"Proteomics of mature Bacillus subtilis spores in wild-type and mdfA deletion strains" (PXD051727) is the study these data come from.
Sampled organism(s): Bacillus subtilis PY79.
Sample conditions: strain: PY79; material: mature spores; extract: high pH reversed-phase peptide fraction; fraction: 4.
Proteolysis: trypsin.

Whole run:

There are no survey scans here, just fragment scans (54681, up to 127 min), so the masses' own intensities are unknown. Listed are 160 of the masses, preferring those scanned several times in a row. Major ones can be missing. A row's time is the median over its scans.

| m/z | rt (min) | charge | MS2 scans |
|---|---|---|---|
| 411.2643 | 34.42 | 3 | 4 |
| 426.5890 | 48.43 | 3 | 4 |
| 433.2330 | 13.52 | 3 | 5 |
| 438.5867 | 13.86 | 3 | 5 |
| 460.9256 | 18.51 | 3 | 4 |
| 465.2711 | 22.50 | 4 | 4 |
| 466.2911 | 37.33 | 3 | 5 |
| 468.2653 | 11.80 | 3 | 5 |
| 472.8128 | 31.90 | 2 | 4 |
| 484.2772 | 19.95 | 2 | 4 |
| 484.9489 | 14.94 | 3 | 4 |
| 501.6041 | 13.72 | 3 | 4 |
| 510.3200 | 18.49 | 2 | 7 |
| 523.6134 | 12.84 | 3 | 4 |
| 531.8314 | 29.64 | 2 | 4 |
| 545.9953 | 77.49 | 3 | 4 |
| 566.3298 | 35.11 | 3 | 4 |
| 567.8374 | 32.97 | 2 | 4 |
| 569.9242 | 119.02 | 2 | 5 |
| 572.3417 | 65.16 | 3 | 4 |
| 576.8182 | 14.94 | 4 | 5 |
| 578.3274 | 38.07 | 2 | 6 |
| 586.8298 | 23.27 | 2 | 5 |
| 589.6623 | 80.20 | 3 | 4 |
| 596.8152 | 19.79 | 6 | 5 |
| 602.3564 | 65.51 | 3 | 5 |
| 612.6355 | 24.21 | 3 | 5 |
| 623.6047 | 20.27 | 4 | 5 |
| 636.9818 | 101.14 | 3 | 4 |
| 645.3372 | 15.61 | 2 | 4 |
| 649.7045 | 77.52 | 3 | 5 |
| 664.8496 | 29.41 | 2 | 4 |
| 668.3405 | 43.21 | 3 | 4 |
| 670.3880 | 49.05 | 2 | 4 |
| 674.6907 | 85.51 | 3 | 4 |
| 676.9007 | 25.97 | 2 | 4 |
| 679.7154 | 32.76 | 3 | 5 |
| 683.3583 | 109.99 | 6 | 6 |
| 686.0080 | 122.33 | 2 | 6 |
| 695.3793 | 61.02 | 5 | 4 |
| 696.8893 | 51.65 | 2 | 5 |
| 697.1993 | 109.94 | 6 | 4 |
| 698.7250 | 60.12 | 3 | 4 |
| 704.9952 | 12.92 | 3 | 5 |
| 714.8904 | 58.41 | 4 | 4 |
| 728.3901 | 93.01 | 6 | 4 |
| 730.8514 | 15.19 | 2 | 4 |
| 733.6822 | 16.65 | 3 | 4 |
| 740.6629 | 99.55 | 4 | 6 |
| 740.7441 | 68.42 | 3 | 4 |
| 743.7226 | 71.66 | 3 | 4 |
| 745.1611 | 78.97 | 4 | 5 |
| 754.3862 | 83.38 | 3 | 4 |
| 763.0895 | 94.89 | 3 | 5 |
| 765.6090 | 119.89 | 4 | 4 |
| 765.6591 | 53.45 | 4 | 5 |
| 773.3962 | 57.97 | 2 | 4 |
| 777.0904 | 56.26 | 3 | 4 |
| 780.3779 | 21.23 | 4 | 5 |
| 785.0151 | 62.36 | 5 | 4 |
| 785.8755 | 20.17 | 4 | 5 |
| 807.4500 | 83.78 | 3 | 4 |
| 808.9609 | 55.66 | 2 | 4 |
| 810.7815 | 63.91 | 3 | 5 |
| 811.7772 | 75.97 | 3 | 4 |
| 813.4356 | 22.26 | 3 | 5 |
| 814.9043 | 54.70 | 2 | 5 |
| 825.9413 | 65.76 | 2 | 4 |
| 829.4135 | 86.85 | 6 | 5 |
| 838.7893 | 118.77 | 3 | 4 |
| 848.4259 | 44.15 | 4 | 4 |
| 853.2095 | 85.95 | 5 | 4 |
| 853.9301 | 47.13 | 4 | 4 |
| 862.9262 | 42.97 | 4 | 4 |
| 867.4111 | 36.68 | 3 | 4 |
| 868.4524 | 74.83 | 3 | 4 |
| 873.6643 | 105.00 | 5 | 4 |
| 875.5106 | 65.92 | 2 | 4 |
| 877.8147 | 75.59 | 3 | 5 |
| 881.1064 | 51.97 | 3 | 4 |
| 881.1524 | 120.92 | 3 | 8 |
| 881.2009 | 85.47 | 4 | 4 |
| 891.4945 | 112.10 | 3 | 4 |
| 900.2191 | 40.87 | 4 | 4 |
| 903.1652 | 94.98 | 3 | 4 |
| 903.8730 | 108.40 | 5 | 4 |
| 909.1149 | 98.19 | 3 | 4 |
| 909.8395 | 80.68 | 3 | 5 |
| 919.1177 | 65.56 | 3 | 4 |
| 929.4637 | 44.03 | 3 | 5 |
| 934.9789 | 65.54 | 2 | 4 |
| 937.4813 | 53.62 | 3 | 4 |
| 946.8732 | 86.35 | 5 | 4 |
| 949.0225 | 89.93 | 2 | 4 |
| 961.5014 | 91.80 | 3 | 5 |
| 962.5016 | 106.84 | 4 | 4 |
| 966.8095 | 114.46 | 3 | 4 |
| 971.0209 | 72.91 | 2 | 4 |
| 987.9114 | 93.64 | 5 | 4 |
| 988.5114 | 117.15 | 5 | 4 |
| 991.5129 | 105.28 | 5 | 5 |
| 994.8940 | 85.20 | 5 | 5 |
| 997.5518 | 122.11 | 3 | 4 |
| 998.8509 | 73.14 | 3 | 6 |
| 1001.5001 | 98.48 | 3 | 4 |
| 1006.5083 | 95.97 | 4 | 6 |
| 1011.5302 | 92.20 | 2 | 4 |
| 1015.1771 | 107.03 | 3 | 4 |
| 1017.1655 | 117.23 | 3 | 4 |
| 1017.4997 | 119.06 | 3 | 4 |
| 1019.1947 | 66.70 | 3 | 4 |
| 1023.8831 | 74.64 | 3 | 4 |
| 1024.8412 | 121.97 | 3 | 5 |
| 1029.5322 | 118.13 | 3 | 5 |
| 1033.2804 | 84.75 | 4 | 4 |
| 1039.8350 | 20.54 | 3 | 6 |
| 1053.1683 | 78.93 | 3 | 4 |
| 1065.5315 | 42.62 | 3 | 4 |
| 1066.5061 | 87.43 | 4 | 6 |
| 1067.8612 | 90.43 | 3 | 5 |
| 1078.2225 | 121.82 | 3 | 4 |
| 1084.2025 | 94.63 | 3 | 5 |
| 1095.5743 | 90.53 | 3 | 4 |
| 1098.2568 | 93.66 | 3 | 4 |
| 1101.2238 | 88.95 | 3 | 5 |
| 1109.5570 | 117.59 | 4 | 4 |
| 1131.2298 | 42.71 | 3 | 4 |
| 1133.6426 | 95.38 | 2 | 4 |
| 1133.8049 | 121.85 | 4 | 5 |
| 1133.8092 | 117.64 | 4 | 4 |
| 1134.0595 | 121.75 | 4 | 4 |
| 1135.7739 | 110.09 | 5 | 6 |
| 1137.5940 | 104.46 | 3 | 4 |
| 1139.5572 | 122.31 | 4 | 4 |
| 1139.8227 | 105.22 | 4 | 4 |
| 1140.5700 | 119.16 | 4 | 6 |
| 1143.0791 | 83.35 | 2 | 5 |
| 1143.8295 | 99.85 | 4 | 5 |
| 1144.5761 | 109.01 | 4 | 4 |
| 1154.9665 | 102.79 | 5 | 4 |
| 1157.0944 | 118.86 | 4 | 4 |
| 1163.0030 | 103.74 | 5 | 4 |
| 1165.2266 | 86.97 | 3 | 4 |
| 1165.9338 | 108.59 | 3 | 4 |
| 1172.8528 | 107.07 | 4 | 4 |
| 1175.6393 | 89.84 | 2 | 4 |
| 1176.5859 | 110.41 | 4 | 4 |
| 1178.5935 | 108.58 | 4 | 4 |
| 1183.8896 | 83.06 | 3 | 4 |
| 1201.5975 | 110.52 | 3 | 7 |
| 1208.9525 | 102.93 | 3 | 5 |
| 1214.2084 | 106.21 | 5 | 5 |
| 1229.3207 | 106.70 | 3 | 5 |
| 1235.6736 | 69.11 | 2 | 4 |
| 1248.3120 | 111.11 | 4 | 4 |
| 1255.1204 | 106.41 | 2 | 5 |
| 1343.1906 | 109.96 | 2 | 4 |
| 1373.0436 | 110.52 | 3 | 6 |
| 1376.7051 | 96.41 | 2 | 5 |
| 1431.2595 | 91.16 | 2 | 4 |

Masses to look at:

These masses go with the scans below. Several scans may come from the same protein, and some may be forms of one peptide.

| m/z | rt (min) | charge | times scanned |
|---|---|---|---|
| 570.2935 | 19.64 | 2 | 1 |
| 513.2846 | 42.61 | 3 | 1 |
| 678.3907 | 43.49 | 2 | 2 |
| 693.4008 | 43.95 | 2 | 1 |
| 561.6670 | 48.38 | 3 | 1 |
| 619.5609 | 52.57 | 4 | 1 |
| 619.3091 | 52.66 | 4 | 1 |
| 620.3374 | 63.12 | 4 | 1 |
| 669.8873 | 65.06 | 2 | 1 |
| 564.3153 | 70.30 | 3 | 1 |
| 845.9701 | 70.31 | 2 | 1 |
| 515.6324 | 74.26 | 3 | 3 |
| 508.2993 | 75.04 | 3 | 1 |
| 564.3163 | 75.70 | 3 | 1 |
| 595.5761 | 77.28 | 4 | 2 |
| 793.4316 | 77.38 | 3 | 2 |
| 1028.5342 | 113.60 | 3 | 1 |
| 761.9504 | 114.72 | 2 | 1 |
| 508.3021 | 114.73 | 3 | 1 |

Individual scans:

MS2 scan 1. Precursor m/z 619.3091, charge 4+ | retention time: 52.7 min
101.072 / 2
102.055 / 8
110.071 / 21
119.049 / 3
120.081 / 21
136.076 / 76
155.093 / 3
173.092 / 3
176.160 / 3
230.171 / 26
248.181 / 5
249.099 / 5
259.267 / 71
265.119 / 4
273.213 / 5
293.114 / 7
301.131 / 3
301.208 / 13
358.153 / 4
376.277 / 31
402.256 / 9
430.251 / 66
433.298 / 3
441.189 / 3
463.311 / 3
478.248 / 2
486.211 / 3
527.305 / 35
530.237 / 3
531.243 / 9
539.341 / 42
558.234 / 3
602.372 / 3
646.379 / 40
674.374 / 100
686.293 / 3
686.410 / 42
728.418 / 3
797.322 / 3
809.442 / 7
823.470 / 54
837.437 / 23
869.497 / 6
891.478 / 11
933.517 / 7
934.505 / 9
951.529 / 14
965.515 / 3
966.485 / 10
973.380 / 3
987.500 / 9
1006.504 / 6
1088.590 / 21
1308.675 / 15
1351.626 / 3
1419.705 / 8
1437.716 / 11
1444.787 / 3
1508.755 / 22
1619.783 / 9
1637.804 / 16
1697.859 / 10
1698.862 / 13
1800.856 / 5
Putative peptide: (tmt)-AEPFYEAEGYHQHFYK(tmt) (prob. 0.99)
From: Peptide methionine sulfoxide reductase MsrA (msrA, P54154)
Fragment assignments: 101.072 = immonium Q | 102.055 = immonium E | 110.071 = immonium H | 120.081 = immonium F | 136.076 = immonium Y | 230.171 = tag ion | 265.119 = internal YE-CO | 273.213 = a1+ | 293.114 = internal YE | 301.131 = internal YH | 301.208 = b1+ | 358.153 = internal GYH | 376.277 = y1+ | 402.256 = a2+ | 430.251 = b2+ | 486.211 = internal GYHQ | 527.305 = b3+ | 539.341 = y2+ | 646.379 = a4+ | 674.374 = b4+ | 686.410 = y3+ | 809.442 = a5+ | 823.470 = y4+ | 837.437 = b5+ | 934.505 = y5-NH3+ | 951.529 = y5+ | 966.485 = b6+ | 1088.590 = y6+ | 1308.675 = y8+ | 1419.705 = y9-H2O+ | 1437.716 = y9+ | 1508.755 = y10+ | 1619.783 = y11-H2O+ | 1637.804 = y11+ | 1800.856 = y12+

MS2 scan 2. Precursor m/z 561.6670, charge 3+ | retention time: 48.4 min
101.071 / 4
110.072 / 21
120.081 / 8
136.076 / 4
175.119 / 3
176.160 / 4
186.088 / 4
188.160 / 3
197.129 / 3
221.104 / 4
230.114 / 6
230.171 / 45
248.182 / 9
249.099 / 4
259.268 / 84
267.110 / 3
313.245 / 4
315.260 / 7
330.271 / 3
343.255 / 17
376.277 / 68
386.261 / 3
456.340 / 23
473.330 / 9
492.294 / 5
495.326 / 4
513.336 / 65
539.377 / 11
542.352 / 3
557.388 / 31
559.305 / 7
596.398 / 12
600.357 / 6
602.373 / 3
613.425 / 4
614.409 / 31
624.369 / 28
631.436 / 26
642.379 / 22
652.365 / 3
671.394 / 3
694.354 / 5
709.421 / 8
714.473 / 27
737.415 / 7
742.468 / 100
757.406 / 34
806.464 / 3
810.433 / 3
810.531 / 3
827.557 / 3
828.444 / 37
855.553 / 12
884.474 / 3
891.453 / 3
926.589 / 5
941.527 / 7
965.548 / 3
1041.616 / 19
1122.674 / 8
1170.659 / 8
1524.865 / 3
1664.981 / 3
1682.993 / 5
Putative peptide: (tmt)-LLTGQIADEHK(tmt) (prob. 0.99)
From: Uncharacterized membrane protein YvaC (yvaC, O32225)
Fragment assignments: 101.071 = immonium Q | 110.072 = immonium H | 186.088 = internal GQ | 230.171 = tag ion | 249.099 = internal EH-H2O | 267.110 = internal EH | 315.260 = a1+ | 343.255 = b1+ | 376.277 = y1+ | 456.340 = b2+ | 495.326 = y2-H2O+ | 513.336 = y2+ | 539.377 = b3-H2O+ | 557.388 = b3+ | 596.398 = b4-H2O+ | 614.409 = b4+ | 624.369 = y3-H2O+ | 642.379 = y3+ | 714.473 = a5+ | 742.468 = b5+ | 757.406 = y4+ | 810.433 = y5-H2O+ | 827.557 = a6+ | 828.444 = y5+ | 855.553 = b6+ | 926.589 = b7+ | 941.527 = y6+ | 1041.616 = b8+ | 1170.659 = b9+ | 1682.993 = p+

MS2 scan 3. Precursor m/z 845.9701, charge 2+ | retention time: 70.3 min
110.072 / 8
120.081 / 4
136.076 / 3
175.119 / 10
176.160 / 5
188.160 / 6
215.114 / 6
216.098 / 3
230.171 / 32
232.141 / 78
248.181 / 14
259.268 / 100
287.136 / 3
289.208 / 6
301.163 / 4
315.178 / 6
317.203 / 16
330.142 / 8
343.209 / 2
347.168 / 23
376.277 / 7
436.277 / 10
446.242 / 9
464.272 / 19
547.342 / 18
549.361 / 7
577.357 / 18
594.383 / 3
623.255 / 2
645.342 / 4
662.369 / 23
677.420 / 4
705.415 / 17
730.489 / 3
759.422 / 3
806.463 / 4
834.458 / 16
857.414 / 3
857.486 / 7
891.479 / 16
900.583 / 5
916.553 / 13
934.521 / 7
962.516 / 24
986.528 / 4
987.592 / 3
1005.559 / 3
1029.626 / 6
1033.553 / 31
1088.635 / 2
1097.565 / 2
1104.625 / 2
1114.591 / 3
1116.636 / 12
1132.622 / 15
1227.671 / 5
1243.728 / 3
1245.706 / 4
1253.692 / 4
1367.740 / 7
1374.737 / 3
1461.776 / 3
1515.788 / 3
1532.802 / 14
Putative peptide: (tmt)-SFLQEGAAVIVN(deam)GR (prob. 0.99)
From: Uncharacterized oxidoreductase YvrD (yvrD, O34782)
Fragment assignments: 120.081 = immonium F | 175.119 = y1+ | 215.114 = y2-NH3+ | 230.171 = tag ion | 232.141 = y2+ | 289.208 = a1+ | 317.203 = b1+ | 330.142 = y3-NH3+ | 347.168 = y3+ | 436.277 = a2+ | 464.272 = b2+ | 549.361 = a3+ | 577.357 = b3+ | 677.420 = a4+ | 705.415 = b4+ | 806.463 = a5+ | 834.458 = b5+ | 857.486 = y9+ | 891.479 = b6+ | 934.521 = a7+ | 962.516 = b7+ | 986.528 = y10+ | 1005.559 = a8+ | 1033.553 = b8+ | 1097.565 = y11-NH3+ | 1104.625 = a9+ | 1114.591 = y11+ | 1132.622 = b9+ | 1227.671 = y12+ | 1245.706 = b10+ | 1374.737 = y13+

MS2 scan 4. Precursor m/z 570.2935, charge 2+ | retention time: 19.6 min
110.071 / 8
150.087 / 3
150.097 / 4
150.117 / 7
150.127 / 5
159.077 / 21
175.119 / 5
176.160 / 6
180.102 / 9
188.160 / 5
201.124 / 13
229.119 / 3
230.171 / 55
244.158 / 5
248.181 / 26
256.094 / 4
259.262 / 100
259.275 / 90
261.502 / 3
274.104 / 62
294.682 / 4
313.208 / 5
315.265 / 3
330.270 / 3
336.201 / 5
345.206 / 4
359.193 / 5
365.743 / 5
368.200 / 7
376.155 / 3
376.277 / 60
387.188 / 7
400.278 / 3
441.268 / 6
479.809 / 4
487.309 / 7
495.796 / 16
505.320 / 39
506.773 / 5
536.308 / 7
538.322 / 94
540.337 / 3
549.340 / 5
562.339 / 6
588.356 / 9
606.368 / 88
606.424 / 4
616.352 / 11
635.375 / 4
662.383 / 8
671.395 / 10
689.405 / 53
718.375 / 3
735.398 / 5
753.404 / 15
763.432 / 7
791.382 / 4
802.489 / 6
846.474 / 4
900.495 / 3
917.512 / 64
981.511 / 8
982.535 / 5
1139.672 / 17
Putative peptide: SADLM(ox)TEK(tmt) (prob. 0.99)
From: Large ribosomal subunit protein uL23 (rplW, P42924)
Fragment assignments: 159.077 = b2+ | 230.171 = tag ion | 256.094 = b3-H2O+ | 274.104 = b3+ | 359.193 = a4+ | 368.200 = y4-H2O++ | 376.155 = internal DLM(ox) | 376.277 = y1+ | 387.188 = b4+ | 487.309 = y2-H2O+ | 505.320 = y2+ | 588.356 = y3-H2O+ | 606.368 = y3+ | 689.405 = y4-CH4SO+ | 735.398 = y4-H2O+ | 753.404 = y4+ | 802.489 = y5-CH4SO+ | 917.512 = y6-CH4SO+ | 981.511 = y6+

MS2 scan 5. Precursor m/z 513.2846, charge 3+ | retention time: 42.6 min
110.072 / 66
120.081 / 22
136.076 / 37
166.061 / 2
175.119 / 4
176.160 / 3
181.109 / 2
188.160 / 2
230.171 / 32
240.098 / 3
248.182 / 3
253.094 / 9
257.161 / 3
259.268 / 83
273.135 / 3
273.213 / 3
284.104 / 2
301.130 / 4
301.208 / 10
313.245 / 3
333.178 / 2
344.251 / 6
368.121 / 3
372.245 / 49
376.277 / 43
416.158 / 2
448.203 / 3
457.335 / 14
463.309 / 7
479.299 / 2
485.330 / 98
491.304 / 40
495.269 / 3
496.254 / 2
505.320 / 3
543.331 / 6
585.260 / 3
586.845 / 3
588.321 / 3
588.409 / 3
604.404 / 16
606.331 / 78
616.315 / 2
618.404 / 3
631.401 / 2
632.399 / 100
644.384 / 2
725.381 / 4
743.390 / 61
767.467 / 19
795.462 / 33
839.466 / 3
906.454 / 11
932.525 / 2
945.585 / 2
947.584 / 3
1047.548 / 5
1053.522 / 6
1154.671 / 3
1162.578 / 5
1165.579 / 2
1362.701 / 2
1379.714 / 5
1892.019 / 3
Putative peptide: (tmt)-AAIFYHN(deam)DK(tmt) (prob. 0.99)
From: Peptide methionine sulfoxide reductase MsrA (msrA, P54154)
Fragment assignments: 110.072 = immonium H | 120.081 = immonium F | 136.076 = immonium Y | 230.171 = tag ion | 253.094 = internal HN(deam) | 273.135 = internal YH-CO | 273.213 = a1+ | 301.130 = internal YH | 301.208 = b1+ | 344.251 = a2+ | 368.121 = internal HN(deam)D | 372.245 = b2+ | 376.277 = y1+ | 416.158 = internal YHN(deam) | 457.335 = a3+ | 485.330 = b3+ | 491.304 = y2+ | 588.321 = y3-H2O+ | 604.404 = a4+ | 606.331 = y3+ | 632.399 = b4+ | 725.381 = y4-H2O+ | 743.390 = y4+ | 767.467 = a5+ | 795.462 = b5+ | 906.454 = y5+ | 932.525 = b6+ | 1047.548 = b7+ | 1053.522 = y6+ | 1162.578 = b8+

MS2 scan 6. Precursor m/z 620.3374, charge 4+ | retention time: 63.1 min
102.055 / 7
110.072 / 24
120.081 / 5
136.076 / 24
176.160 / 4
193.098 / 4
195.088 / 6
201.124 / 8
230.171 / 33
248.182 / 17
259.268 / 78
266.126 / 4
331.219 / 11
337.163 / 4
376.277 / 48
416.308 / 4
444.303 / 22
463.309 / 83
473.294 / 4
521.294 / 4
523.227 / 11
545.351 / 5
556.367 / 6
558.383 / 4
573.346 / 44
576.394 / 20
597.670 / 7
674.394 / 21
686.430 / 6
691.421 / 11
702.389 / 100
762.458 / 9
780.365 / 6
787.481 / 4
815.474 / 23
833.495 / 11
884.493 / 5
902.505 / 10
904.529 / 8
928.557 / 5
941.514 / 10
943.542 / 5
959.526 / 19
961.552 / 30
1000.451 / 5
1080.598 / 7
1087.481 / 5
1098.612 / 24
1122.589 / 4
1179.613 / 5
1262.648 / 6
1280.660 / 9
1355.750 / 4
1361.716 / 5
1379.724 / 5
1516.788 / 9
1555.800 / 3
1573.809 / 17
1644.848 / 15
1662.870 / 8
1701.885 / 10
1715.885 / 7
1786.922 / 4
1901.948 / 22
Putative peptide: (tmt)-TIEELSGYGTVHGAAADLSK(tmt) as its M+1 isotope (prob. 0.99)
From: Uncharacterized oxidoreductase YvrD (yvrD, O34782)
Fragment assignments: 102.055 = immonium E | 110.072 = immonium H | 136.076 = immonium Y | 195.088 = internal HG | 201.124 = internal LS | 230.171 = tag ion | 266.126 = internal HGA | 331.219 = b1+ | 337.163 = internal HGAA | 376.277 = y1+ | 416.308 = a2+ | 444.303 = b2+ | 463.309 = y2+ | 545.351 = a3+ | 558.383 = y3-H2O+ | 573.346 = b3+ | 576.394 = y3+ | 674.394 = y4-NH3+ | 691.421 = y4+ | 702.389 = b4+ | 762.458 = y5+ | 787.481 = a5+ | 815.474 = b5+ | 833.495 = y6+ | 884.493 = b6-H2O+ | 902.505 = b6+ | 904.529 = y7+ | 941.514 = b7-H2O+ | 943.542 = y8-H2O+ | 959.526 = b7+ | 961.552 = y8+ | 1080.598 = y9-H2O+ | 1098.612 = y9+ | 1122.589 = b8+ | 1179.613 = b9+ | 1262.648 = b10-H2O+ | 1280.660 = b10+ | 1355.750 = y12+ | 1361.716 = b11-H2O+ | 1379.724 = b11+ | 1516.788 = b12+ | 1555.800 = b13-H2O+ | 1573.809 = b13+ | 1644.848 = b14+ | 1662.870 = y15+ | 1715.885 = b15+ | 1786.922 = b16+ | 1901.948 = b17+

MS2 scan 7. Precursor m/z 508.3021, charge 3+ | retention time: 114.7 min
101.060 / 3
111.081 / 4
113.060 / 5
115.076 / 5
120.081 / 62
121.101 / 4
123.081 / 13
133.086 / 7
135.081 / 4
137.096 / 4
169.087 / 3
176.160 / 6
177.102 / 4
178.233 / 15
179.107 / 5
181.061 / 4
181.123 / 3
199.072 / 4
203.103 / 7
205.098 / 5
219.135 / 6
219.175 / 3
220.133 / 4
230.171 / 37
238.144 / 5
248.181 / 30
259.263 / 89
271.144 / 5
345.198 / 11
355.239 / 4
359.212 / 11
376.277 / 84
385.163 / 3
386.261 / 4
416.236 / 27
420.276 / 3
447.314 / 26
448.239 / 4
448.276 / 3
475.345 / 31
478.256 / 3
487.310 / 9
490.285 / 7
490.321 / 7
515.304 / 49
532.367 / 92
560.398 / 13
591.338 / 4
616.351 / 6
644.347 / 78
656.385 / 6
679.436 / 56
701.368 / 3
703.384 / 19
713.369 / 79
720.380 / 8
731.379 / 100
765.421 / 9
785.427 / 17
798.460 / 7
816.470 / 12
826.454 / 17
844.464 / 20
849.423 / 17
Putative peptide: (tmt)-DAVESIFGVK(tmt) (prob. 0.99)
From: Large ribosomal subunit protein uL23 (rplW, P42924)
Fragment assignments: 120.081 = immonium F | 177.102 = internal FG-CO | 205.098 = internal FG | 230.171 = tag ion | 345.198 = b1+ | 376.277 = y1+ | 416.236 = b2+ | 475.345 = y2+ | 487.310 = a3+ | 515.304 = b3+ | 532.367 = y3+ | 616.351 = a4+ | 644.347 = b4+ | 679.436 = y4+ | 703.384 = a5+ | 713.369 = b5-H2O+ | 731.379 = b5+ | 816.470 = a6+ | 826.454 = b6-H2O+ | 844.464 = b6+

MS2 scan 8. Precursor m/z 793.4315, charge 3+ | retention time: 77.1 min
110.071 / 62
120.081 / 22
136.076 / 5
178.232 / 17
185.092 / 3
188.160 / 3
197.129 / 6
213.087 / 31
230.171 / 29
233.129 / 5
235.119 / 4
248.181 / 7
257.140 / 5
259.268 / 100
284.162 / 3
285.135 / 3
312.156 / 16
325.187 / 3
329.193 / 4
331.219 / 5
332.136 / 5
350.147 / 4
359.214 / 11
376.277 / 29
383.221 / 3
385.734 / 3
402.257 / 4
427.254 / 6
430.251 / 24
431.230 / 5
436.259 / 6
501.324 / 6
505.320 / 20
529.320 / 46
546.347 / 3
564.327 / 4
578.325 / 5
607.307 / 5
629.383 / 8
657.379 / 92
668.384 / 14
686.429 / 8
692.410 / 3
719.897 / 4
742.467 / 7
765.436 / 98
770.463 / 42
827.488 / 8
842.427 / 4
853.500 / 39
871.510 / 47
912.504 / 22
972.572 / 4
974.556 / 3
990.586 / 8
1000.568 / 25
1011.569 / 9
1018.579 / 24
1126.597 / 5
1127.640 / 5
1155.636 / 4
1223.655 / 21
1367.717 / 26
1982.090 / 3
Putative peptide: (tmt)-EAVQITFHPDVFPYEK(tmt) (prob. 0.99)
From: Peptide methionine sulfoxide reductase MsrA (msrA, P54154)
Fragment assignments: 110.071 = immonium H | 120.081 = immonium F | 136.076 = immonium Y | 185.092 = internal PD-CO | 213.087 = internal PD | 230.171 = tag ion | 235.119 = internal HP | 257.140 = internal FH-CO | 285.135 = internal FH | 312.156 = internal PDV | 331.219 = a1+ | 350.147 = internal HPD | 359.214 = b1+ | 376.277 = y1+ | 383.221 = y4++ | 402.257 = a2+ | 430.251 = b2+ | 501.324 = a3+ | 505.320 = y2+ | 529.320 = b3+ | 578.325 = b8++ | 629.383 = a4+ | 657.379 = b4+ | 668.384 = y3+ | 742.467 = a5+ | 765.436 = y4+ | 770.463 = b5+ | 853.500 = b6-H2O+ | 871.510 = b6+ | 912.504 = y5+ | 990.586 = a7+ | 1000.568 = b7-H2O+ | 1011.569 = y6+ | 1018.579 = b7+ | 1126.597 = y7+ | 1127.640 = a8+ | 1155.636 = b8+ | 1223.655 = y8+ | 1367.717 = b10+

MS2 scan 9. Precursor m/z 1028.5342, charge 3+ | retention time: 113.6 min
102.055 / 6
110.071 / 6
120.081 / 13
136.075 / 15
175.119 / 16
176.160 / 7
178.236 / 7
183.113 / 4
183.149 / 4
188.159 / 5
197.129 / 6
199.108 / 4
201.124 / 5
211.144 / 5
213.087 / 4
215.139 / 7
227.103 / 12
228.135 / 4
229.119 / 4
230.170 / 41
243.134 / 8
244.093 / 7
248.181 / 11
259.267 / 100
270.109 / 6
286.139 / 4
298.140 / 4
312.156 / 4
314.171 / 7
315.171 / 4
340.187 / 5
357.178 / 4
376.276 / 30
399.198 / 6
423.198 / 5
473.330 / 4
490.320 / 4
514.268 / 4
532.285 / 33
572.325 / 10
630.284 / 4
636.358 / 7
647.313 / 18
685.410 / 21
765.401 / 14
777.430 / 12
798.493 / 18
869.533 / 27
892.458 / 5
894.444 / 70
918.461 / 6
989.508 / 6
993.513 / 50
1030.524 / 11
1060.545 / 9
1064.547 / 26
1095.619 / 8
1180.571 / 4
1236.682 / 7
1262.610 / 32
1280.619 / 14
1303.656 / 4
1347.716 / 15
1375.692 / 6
Putative peptide: (tmt)-YATAEEVANTIVFLASDAASAINGTAQR (prob. 0.90)
From: Uncharacterized oxidoreductase YvrD (yvrD, O34782)
Fragment assignments: 102.055 = immonium E | 120.081 = immonium F | 136.075 = immonium Y | 175.119 = y1+ | 230.170 = tag ion | 532.285 = y5+ | 636.358 = b4+ | 765.401 = b5+ | 894.444 = b6+ | 993.513 = b7+ | 1064.547 = b8+ | 1262.610 = b10-NH3+ | 1375.692 = b11-NH3+

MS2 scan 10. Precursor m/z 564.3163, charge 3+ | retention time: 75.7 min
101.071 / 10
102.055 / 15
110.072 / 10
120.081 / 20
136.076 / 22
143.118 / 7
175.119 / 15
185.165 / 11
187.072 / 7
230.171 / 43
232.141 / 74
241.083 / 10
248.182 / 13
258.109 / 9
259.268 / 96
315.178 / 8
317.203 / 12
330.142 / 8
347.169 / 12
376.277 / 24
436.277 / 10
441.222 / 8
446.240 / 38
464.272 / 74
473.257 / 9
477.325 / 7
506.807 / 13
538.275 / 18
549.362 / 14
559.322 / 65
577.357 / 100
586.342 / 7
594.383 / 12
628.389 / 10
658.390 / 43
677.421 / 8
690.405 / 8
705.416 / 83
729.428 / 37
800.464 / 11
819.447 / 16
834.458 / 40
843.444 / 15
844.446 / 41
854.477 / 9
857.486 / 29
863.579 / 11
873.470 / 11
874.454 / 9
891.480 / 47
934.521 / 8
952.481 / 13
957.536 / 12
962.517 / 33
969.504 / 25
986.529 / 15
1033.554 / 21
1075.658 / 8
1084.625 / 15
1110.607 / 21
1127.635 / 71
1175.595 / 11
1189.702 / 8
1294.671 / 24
The same neutral mass as scan 3, in a different charge state, but 5 min later. The peaks in common include scan 3's b6+, b7+, b8+, y1+, y2+, y3+, y9+ and y10+.
Putative peptide: (tmt)-SFLQEGAAVIVN(deam)GR (prob. 0.99)
From: Uncharacterized oxidoreductase YvrD (yvrD, O34782)
Fragment assignments: 101.071 = immonium Q | 102.055 = immonium E | 120.081 = immonium F | 175.119 = y1+ | 187.072 = internal EG | 230.171 = tag ion | 232.141 = y2+ | 258.109 = internal QE | 317.203 = b1+ | 330.142 = y3-NH3+ | 347.169 = y3+ | 436.277 = a2+ | 446.240 = y4+ | 464.272 = b2+ | 549.362 = a3+ | 559.322 = y5+ | 577.357 = b3+ | 658.390 = y6+ | 677.421 = a4+ | 705.416 = b4+ | 729.428 = y7+ | 800.464 = y8+ | 834.458 = b5+ | 857.486 = y9+ | 873.470 = b6-H2O+ | 874.454 = b6-NH3+ | 891.480 = b6+ | 934.521 = a7+ | 962.517 = b7+ | 969.504 = y10-NH3+ | 986.529 = y10+ | 1033.554 = b8+

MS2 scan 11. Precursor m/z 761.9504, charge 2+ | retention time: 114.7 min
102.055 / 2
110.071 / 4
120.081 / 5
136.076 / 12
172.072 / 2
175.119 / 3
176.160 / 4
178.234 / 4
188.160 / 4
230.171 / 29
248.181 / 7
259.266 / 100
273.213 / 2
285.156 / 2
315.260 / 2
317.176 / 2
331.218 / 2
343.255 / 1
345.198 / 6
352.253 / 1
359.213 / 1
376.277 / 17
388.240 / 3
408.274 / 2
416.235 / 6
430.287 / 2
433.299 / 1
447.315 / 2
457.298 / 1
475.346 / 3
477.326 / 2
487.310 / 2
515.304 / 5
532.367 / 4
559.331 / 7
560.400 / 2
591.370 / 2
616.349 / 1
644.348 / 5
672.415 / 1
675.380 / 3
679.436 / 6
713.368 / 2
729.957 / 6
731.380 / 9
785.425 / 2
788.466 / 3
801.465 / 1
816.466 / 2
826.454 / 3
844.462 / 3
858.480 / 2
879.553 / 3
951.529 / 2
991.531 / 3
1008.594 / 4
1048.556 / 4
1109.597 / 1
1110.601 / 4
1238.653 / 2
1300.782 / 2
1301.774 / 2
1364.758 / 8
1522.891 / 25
Same neutral mass as scan 7, at another charge and at about the same time. Shared peaks include scan 7's b3+, b4+, b5+, b6+, y1+, y2+, y3+ and y4+.
Putative peptide: (tmt)-DAVESIFGVK(tmt) (prob. 0.99)
From: Large ribosomal subunit protein uL23 (rplW, P42924)
Fragment assignments: 102.055 = immonium E | 120.081 = immonium F | 230.171 = tag ion | 345.198 = b1+ | 376.277 = y1+ | 388.240 = a2+ | 416.235 = b2+ | 475.346 = y2+ | 487.310 = a3+ | 515.304 = b3+ | 532.367 = y3+ | 616.349 = a4+ | 644.348 = b4+ | 679.436 = y4+ | 713.368 = b5-H2O+ | 731.380 = b5+ | 816.466 = a6+ | 826.454 = b6-H2O+ | 844.462 = b6+ | 879.553 = y6+ | 991.531 = b7+ | 1008.594 = y7+ | 1048.556 = b8+ | 1522.891 = p+

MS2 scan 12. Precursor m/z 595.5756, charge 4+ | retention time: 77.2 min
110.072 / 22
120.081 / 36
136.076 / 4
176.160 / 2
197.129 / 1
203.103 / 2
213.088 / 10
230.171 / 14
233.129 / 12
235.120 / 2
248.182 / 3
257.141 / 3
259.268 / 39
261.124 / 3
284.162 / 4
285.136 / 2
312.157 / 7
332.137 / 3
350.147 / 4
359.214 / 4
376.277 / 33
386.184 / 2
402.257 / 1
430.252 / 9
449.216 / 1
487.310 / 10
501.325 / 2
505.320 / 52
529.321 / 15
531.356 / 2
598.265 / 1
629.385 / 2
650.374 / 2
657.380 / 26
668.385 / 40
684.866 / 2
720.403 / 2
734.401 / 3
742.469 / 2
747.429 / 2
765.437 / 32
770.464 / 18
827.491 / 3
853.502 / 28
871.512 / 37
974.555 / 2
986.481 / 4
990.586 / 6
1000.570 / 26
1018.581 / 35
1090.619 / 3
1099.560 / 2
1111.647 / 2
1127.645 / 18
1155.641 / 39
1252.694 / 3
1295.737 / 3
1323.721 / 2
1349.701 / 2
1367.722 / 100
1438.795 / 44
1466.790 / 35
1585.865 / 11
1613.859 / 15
Putative peptide: (tmt)-EAVQITFHPDVFPYEK(tmt) as its M+1 isotope (prob. 0.99)
From: Peptide methionine sulfoxide reductase MsrA (msrA, P54154)
Fragment assignments: 110.072 = immonium H | 120.081 = immonium F | 136.076 = immonium Y | 213.088 = internal PD | 230.171 = tag ion | 233.129 = internal PY-CO | 235.120 = internal HP | 257.141 = internal FH-CO | 261.124 = internal PY | 285.136 = internal FH | 312.157 = internal PDV | 350.147 = internal HPD | 359.214 = b1+ | 376.277 = y1+ | 386.184 = internal TFH | 402.257 = a2+ | 430.252 = b2+ | 449.216 = internal HPDV | 487.310 = y2-H2O+ | 501.325 = a3+ | 505.320 = y2+ | 529.321 = b3+ | 629.385 = a4+ | 650.374 = y3-H2O+ | 657.380 = b4+ | 668.385 = y3+ | 742.469 = a5+ | 747.429 = y4-H2O+ | 765.437 = y4+ | 770.464 = b5+ | 853.502 = b6-H2O+ | 871.512 = b6+ | 990.586 = a7+ | 1000.570 = b7-H2O+ | 1018.581 = b7+ | 1127.645 = a8+ | 1155.641 = b8+ | 1252.694 = b9+ | 1349.701 = b10-H2O+ | 1367.722 = b10+ | 1438.795 = a11+ | 1466.790 = b11+ | 1585.865 = a12+ | 1613.859 = b12+

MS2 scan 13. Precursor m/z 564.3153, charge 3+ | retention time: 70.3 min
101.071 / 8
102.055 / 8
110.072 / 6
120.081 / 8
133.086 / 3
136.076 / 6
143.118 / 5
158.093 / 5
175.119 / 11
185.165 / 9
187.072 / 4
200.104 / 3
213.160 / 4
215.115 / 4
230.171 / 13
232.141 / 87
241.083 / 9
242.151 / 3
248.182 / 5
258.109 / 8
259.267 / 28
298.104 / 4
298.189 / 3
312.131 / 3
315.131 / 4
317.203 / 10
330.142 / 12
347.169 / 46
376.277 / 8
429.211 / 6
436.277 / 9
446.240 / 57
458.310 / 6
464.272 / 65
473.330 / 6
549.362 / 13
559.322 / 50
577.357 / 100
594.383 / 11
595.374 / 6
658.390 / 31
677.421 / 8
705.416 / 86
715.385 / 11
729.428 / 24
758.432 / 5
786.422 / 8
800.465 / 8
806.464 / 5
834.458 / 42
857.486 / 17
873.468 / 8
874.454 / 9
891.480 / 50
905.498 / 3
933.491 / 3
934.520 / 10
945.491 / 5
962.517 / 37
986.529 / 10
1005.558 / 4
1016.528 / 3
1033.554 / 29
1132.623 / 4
The same neutral mass as scan 3, in a different charge state and at about the same time. Shared peaks include scan 3's b7+, b8+, b9+, y1+, y2+, y3+, y9+ and y10+.
Putative peptide: (tmt)-SFLQEGAAVIVN(deam)GR (prob. 0.99)
From: Uncharacterized oxidoreductase YvrD (yvrD, O34782)
Fragment assignments: 101.071 = immonium Q | 102.055 = immonium E | 120.081 = immonium F | 158.093 = y1-NH3+ | 175.119 = y1+ | 185.165 = internal VI-CO | 187.072 = internal EG | 200.104 = internal GAA | 213.160 = internal VI | 215.115 = y2-NH3+ | 230.171 = tag ion | 232.141 = y2+ | 242.151 = internal LQ | 258.109 = internal QE | 315.131 = internal QEG | 317.203 = b1+ | 330.142 = y3-NH3+ | 347.169 = y3+ | 429.211 = y4-NH3+ | 436.277 = a2+ | 446.240 = y4+ | 464.272 = b2+ | 549.362 = a3+ | 559.322 = y5+ | 577.357 = b3+ | 658.390 = y6+ | 677.421 = a4+ | 705.416 = b4+ | 729.428 = y7+ | 800.465 = y8+ | 806.464 = a5+ | 834.458 = b5+ | 857.486 = y9+ | 873.468 = b6-H2O+ | 874.454 = b6-NH3+ | 891.480 = b6+ | 934.520 = a7+ | 945.491 = b7-NH3+ | 962.517 = b7+ | 986.529 = y10+ | 1005.558 = a8+ | 1016.528 = b8-NH3+ | 1033.554 = b8+ | 1132.623 = b9+

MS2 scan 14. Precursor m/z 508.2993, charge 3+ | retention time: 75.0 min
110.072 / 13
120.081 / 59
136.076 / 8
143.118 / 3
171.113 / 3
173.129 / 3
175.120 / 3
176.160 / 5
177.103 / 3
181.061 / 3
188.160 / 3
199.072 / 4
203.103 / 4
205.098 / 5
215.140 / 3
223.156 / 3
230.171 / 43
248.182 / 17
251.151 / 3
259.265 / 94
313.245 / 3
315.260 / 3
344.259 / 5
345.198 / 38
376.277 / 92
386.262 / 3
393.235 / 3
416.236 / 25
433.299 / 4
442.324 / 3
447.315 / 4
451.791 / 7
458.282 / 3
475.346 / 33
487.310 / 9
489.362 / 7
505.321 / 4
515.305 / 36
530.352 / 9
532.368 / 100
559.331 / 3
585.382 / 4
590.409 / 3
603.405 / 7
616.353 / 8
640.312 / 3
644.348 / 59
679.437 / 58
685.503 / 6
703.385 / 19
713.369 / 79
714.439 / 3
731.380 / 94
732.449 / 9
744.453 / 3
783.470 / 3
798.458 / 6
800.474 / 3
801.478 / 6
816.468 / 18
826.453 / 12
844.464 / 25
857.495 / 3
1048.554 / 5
The same precursor as scan 7, but 40 min earlier. Recurring here: scan 7's b3+, b4+, b5+, b6+, y1+, y2+, y3+ and y4+.
Putative peptide: (tmt)-DAVESIFGVK(tmt) (prob. 0.99)
From: Large ribosomal subunit protein uL23 (rplW, P42924)
Fragment assignments: 120.081 = immonium F | 143.118 = internal AV-CO | 171.113 = internal AV | 177.103 = internal FG-CO | 205.098 = internal FG | 230.171 = tag ion | 345.198 = b1+ | 376.277 = y1+ | 416.236 = b2+ | 475.346 = y2+ | 487.310 = a3+ | 515.305 = b3+ | 532.368 = y3+ | 616.353 = a4+ | 644.348 = b4+ | 679.437 = y4+ | 703.385 = a5+ | 713.369 = b5-H2O+ | 731.380 = b5+ | 816.468 = a6+ | 826.453 = b6-H2O+ | 844.464 = b6+ | 1048.554 = b8+

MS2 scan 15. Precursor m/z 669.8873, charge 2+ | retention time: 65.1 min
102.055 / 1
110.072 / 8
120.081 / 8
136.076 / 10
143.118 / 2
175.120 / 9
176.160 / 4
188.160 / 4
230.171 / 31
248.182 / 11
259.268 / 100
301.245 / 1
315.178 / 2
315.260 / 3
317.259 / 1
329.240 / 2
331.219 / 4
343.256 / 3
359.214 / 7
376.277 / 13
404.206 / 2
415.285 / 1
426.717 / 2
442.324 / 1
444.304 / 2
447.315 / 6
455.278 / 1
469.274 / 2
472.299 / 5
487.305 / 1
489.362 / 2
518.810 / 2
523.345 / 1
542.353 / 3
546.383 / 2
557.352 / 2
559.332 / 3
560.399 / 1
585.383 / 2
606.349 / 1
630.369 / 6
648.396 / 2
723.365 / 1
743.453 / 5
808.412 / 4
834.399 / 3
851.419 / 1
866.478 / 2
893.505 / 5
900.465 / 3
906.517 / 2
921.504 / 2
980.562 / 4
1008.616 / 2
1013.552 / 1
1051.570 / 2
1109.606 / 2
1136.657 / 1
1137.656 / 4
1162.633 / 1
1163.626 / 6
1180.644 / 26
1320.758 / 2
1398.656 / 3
Putative peptide: (tmt)-ELSALYSGLR as its M+1 isotope (prob. 0.85)
From: Uncharacterized membrane protein YvaC (yvaC, O32225)
Fragment assignments: 102.055 = immonium E | 136.076 = immonium Y | 175.120 = y1+ | 230.171 = tag ion | 331.219 = a1+ | 359.214 = b1+ | 444.304 = a2+ | 472.299 = b2+ | 559.332 = b3+ | 630.369 = b4+ | 743.453 = b5+ | 866.478 = y8+ | 906.517 = b6+

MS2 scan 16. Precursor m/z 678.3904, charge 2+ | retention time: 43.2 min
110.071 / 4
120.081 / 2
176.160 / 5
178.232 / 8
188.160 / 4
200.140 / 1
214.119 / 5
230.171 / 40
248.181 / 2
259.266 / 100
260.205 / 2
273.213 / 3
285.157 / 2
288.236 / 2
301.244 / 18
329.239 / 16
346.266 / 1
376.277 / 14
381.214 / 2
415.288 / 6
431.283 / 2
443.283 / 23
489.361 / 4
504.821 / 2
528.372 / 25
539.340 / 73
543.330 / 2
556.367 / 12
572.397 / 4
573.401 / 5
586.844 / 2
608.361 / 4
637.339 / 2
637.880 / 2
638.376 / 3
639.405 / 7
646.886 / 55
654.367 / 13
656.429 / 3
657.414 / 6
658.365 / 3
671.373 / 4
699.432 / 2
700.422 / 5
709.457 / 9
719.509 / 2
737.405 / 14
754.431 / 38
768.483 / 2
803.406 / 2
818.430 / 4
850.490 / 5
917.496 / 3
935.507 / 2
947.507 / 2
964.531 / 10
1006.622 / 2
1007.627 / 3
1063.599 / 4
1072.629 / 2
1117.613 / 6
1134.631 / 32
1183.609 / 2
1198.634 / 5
Putative peptide: (tmt)-VNIM(ox)NYK(tmt) (prob. 0.98)
From: Large ribosomal subunit protein uL23 (rplW, P42924)
Fragment assignments: 230.171 = tag ion | 301.244 = a1+ | 329.239 = b1+ | 376.277 = y1+ | 415.288 = a2+ | 443.283 = b2+ | 528.372 = a3+ | 539.340 = y2+ | 556.367 = b3+ | 639.405 = b4-CH4SO+

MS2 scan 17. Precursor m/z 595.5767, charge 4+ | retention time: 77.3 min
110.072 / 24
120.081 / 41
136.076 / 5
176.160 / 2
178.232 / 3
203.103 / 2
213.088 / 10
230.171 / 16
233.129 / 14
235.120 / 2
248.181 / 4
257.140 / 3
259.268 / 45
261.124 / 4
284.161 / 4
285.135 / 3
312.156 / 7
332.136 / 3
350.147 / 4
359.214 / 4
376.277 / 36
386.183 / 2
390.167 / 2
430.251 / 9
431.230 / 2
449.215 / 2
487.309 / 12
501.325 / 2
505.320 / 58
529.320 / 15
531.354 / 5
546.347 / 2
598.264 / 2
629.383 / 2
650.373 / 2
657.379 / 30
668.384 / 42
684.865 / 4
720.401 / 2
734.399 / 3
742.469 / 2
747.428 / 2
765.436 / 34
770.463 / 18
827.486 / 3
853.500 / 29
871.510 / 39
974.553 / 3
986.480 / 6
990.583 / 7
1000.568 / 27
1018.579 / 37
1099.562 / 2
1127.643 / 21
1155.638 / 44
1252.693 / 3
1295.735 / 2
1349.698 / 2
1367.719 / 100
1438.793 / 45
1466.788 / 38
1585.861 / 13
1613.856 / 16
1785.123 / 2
Putative peptide: (tmt)-EAVQITFHPDVFPYEK(tmt) as its M+1 isotope (prob. 0.99)
From: Peptide methionine sulfoxide reductase MsrA (msrA, P54154)
Fragment assignments: 110.072 = immonium H | 120.081 = immonium F | 136.076 = immonium Y | 213.088 = internal PD | 230.171 = tag ion | 233.129 = internal PY-CO | 235.120 = internal HP | 257.140 = internal FH-CO | 261.124 = internal PY | 285.135 = internal FH | 312.156 = internal PDV | 350.147 = internal HPD | 359.214 = b1+ | 376.277 = y1+ | 386.183 = internal TFH | 390.167 = internal PYE | 430.251 = b2+ | 449.215 = internal HPDV | 487.309 = y2-H2O+ | 501.325 = a3+ | 505.320 = y2+ | 529.320 = b3+ | 629.383 = a4+ | 650.373 = y3-H2O+ | 657.379 = b4+ | 668.384 = y3+ | 742.469 = a5+ | 747.428 = y4-H2O+ | 765.436 = y4+ | 770.463 = b5+ | 853.500 = b6-H2O+ | 871.510 = b6+ | 990.583 = a7+ | 1000.568 = b7-H2O+ | 1018.579 = b7+ | 1127.643 = a8+ | 1155.638 = b8+ | 1252.693 = b9+ | 1349.698 = b10-H2O+ | 1367.719 = b10+ | 1438.793 = a11+ | 1466.788 = b11+ | 1585.861 = a12+ | 1613.856 = b12+

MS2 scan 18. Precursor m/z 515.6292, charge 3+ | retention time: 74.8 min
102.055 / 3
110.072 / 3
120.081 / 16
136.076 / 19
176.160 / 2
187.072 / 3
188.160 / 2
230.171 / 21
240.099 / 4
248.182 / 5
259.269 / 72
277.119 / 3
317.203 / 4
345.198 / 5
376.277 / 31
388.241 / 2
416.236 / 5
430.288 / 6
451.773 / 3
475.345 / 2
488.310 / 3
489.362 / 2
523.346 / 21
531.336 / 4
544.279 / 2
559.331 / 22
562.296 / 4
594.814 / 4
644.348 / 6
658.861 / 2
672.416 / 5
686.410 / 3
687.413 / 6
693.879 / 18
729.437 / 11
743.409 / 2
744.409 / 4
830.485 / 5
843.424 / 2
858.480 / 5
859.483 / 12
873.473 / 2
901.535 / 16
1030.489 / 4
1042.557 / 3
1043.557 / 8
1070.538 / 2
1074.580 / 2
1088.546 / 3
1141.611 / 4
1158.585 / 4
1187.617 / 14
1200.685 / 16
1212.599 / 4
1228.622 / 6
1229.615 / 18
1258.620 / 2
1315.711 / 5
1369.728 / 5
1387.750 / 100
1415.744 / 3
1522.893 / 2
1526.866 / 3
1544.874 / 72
Putative peptide: unidentified

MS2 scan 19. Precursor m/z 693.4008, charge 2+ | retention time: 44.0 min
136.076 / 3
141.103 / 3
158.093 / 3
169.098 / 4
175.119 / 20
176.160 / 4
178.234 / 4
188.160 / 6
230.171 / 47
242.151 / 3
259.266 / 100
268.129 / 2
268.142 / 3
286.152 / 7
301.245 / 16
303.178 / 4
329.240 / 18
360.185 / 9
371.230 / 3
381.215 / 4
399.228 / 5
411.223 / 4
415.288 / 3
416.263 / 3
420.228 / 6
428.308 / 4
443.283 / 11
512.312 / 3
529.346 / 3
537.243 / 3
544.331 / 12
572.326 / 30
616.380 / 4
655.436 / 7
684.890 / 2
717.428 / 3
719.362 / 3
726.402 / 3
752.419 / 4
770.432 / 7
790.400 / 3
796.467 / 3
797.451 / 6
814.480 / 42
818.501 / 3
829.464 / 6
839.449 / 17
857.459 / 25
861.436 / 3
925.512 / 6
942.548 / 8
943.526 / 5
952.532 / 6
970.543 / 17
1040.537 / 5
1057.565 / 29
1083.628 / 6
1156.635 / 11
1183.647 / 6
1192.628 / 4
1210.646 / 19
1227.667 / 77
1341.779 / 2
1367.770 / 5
Putative peptide: (tmt)-VNEPTSLIQR (prob. 0.99)
From: Uncharacterized oxidoreductase YvrD (yvrD, O34782)
Fragment assignments: 158.093 = y1-NH3+ | 175.119 = y1+ | 230.171 = tag ion | 242.151 = internal IQ | 286.152 = y2-NH3+ | 301.245 = a1+ | 303.178 = y2+ | 329.240 = b1+ | 399.228 = internal PTSL | 415.288 = a2+ | 416.263 = y3+ | 443.283 = b2+ | 512.312 = internal PTSLI | 529.346 = y4+ | 544.331 = a3+ | 572.326 = b3+ | 616.380 = y5+ | 684.890 = p-NH3++ | 717.428 = y6+ | 752.419 = b5-H2O+ | 770.432 = b5+ | 796.467 = y7-H2O+ | 797.451 = y7-NH3+ | 814.480 = y7+ | 829.464 = a6+ | 839.449 = b6-H2O+ | 857.459 = b6+ | 925.512 = y8-H2O+ | 942.548 = a7+ | 943.526 = y8+ | 952.532 = b7-H2O+ | 970.543 = b7+ | 1040.537 = y9-NH3+ | 1057.565 = y9+ | 1083.628 = b8+

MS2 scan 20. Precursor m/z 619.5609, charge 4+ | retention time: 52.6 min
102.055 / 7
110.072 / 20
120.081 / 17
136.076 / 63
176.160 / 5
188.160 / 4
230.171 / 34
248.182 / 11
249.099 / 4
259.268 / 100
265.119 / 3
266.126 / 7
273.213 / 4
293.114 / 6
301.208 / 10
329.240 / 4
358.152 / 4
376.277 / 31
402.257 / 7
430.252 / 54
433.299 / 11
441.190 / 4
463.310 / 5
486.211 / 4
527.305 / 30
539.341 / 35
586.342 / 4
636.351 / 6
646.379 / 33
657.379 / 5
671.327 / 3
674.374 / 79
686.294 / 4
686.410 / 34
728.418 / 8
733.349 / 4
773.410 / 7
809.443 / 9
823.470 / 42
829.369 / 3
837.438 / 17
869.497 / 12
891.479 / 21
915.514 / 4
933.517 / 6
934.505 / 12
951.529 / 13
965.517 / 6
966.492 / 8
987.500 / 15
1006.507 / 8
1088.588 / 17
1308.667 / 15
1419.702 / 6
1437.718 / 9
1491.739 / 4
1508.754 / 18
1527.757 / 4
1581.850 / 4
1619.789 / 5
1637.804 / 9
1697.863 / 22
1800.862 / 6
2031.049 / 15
Putative peptide: (tmt)-AEPFYEAEGYHQHFYK(tmt) as its M+1 isotope (prob. 0.99)
From: Peptide methionine sulfoxide reductase MsrA (msrA, P54154)
Fragment assignments: 102.055 = immonium E | 110.072 = immonium H | 120.081 = immonium F | 136.076 = immonium Y | 230.171 = tag ion | 265.119 = internal YE-CO | 266.126 = internal HQ | 273.213 = a1+ | 293.114 = internal YE | 301.208 = b1+ | 358.152 = internal GYH | 376.277 = y1+ | 402.257 = a2+ | 430.252 = b2+ | 486.211 = internal GYHQ | 527.305 = b3+ | 539.341 = y2+ | 646.379 = a4+ | 674.374 = b4+ | 686.410 = y3+ | 809.443 = a5+ | 823.470 = y4+ | 837.438 = b5+ | 934.505 = y5-NH3+ | 951.529 = y5+ | 1088.588 = y6+ | 1308.667 = y8+ | 1419.702 = y9-H2O+ | 1437.718 = y9+ | 1491.739 = y10-NH3+ | 1508.754 = y10+ | 1619.789 = y11-H2O+ | 1637.804 = y11+ | 1800.862 = y12+

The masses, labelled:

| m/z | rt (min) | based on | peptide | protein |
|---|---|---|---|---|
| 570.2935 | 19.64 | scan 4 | SADLM(ox)TEK(tmt) | rplW |
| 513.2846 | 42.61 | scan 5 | (tmt)-AAIFYHN(deam)DK(tmt) | msrA |
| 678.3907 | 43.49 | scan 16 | (tmt)-VNIM(ox)NYK(tmt) | rplW |
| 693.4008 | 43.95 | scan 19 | (tmt)-VNEPTSLIQR | yvrD |
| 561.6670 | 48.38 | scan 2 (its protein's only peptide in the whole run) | (tmt)-LLTGQIADEHK(tmt) | yvaC (rests on one peptide) |
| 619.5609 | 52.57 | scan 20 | (tmt)-AEPFYEAEGYHQHFYK(tmt) as its M+1 isotope | msrA |
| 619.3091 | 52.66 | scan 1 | (tmt)-AEPFYEAEGYHQHFYK(tmt) | msrA |
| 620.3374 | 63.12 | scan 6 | (tmt)-TIEELSGYGTVHGAAADLSK(tmt) as its M+1 isotope | yvrD |
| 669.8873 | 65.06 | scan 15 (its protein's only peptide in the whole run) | (tmt)-ELSALYSGLR as its M+1 isotope | yvaC (rests on one peptide) |
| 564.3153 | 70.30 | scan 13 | (tmt)-SFLQEGAAVIVN(deam)GR | yvrD |
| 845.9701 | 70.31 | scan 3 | (tmt)-SFLQEGAAVIVN(deam)GR | yvrD |
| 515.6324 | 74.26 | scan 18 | unknown | - |
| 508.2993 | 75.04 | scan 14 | (tmt)-DAVESIFGVK(tmt) | rplW |
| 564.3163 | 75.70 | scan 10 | (tmt)-SFLQEGAAVIVN(deam)GR | yvrD |
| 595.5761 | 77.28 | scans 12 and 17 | (tmt)-EAVQITFHPDVFPYEK(tmt) as its M+1 isotope | msrA |
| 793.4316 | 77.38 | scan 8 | (tmt)-EAVQITFHPDVFPYEK(tmt) | msrA |
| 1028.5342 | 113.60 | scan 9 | (tmt)-YATAEEVANTIVFLASDAASAINGTAQR | yvrD |
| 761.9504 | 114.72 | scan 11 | (tmt)-DAVESIFGVK(tmt) | rplW |
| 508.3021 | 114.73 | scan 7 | (tmt)-DAVESIFGVK(tmt) | rplW |

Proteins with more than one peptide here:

- Scans 1, 5, 8, 12, 17 and 20: 3 peptides of Peptide methionine sulfoxide reductase MsrA (msrA, P54154). These scans cover residues 57-72, 99-107 and 136-151 of its 177 residues.
- Scans 2 and 15: 2 peptides of Uncharacterized membrane protein YvaC (yvaC, O32225). These scans cover residues 511-521 and 617-626 of its 631 residues.
- Scans 3, 6, 9, 10, 13 and 19: 4 peptides of Uncharacterized oxidoreductase YvrD (yvrD, O34782). These scans cover residues 26-39, 47-66 and 217-254 of its 263 residues.
- Scans 4, 7, 11, 14 and 16: 3 peptides of Large ribosomal subunit protein uL23 (rplW, P42924). These scans cover residues 17-24, 41-50 and 54-60 of its 95 residues.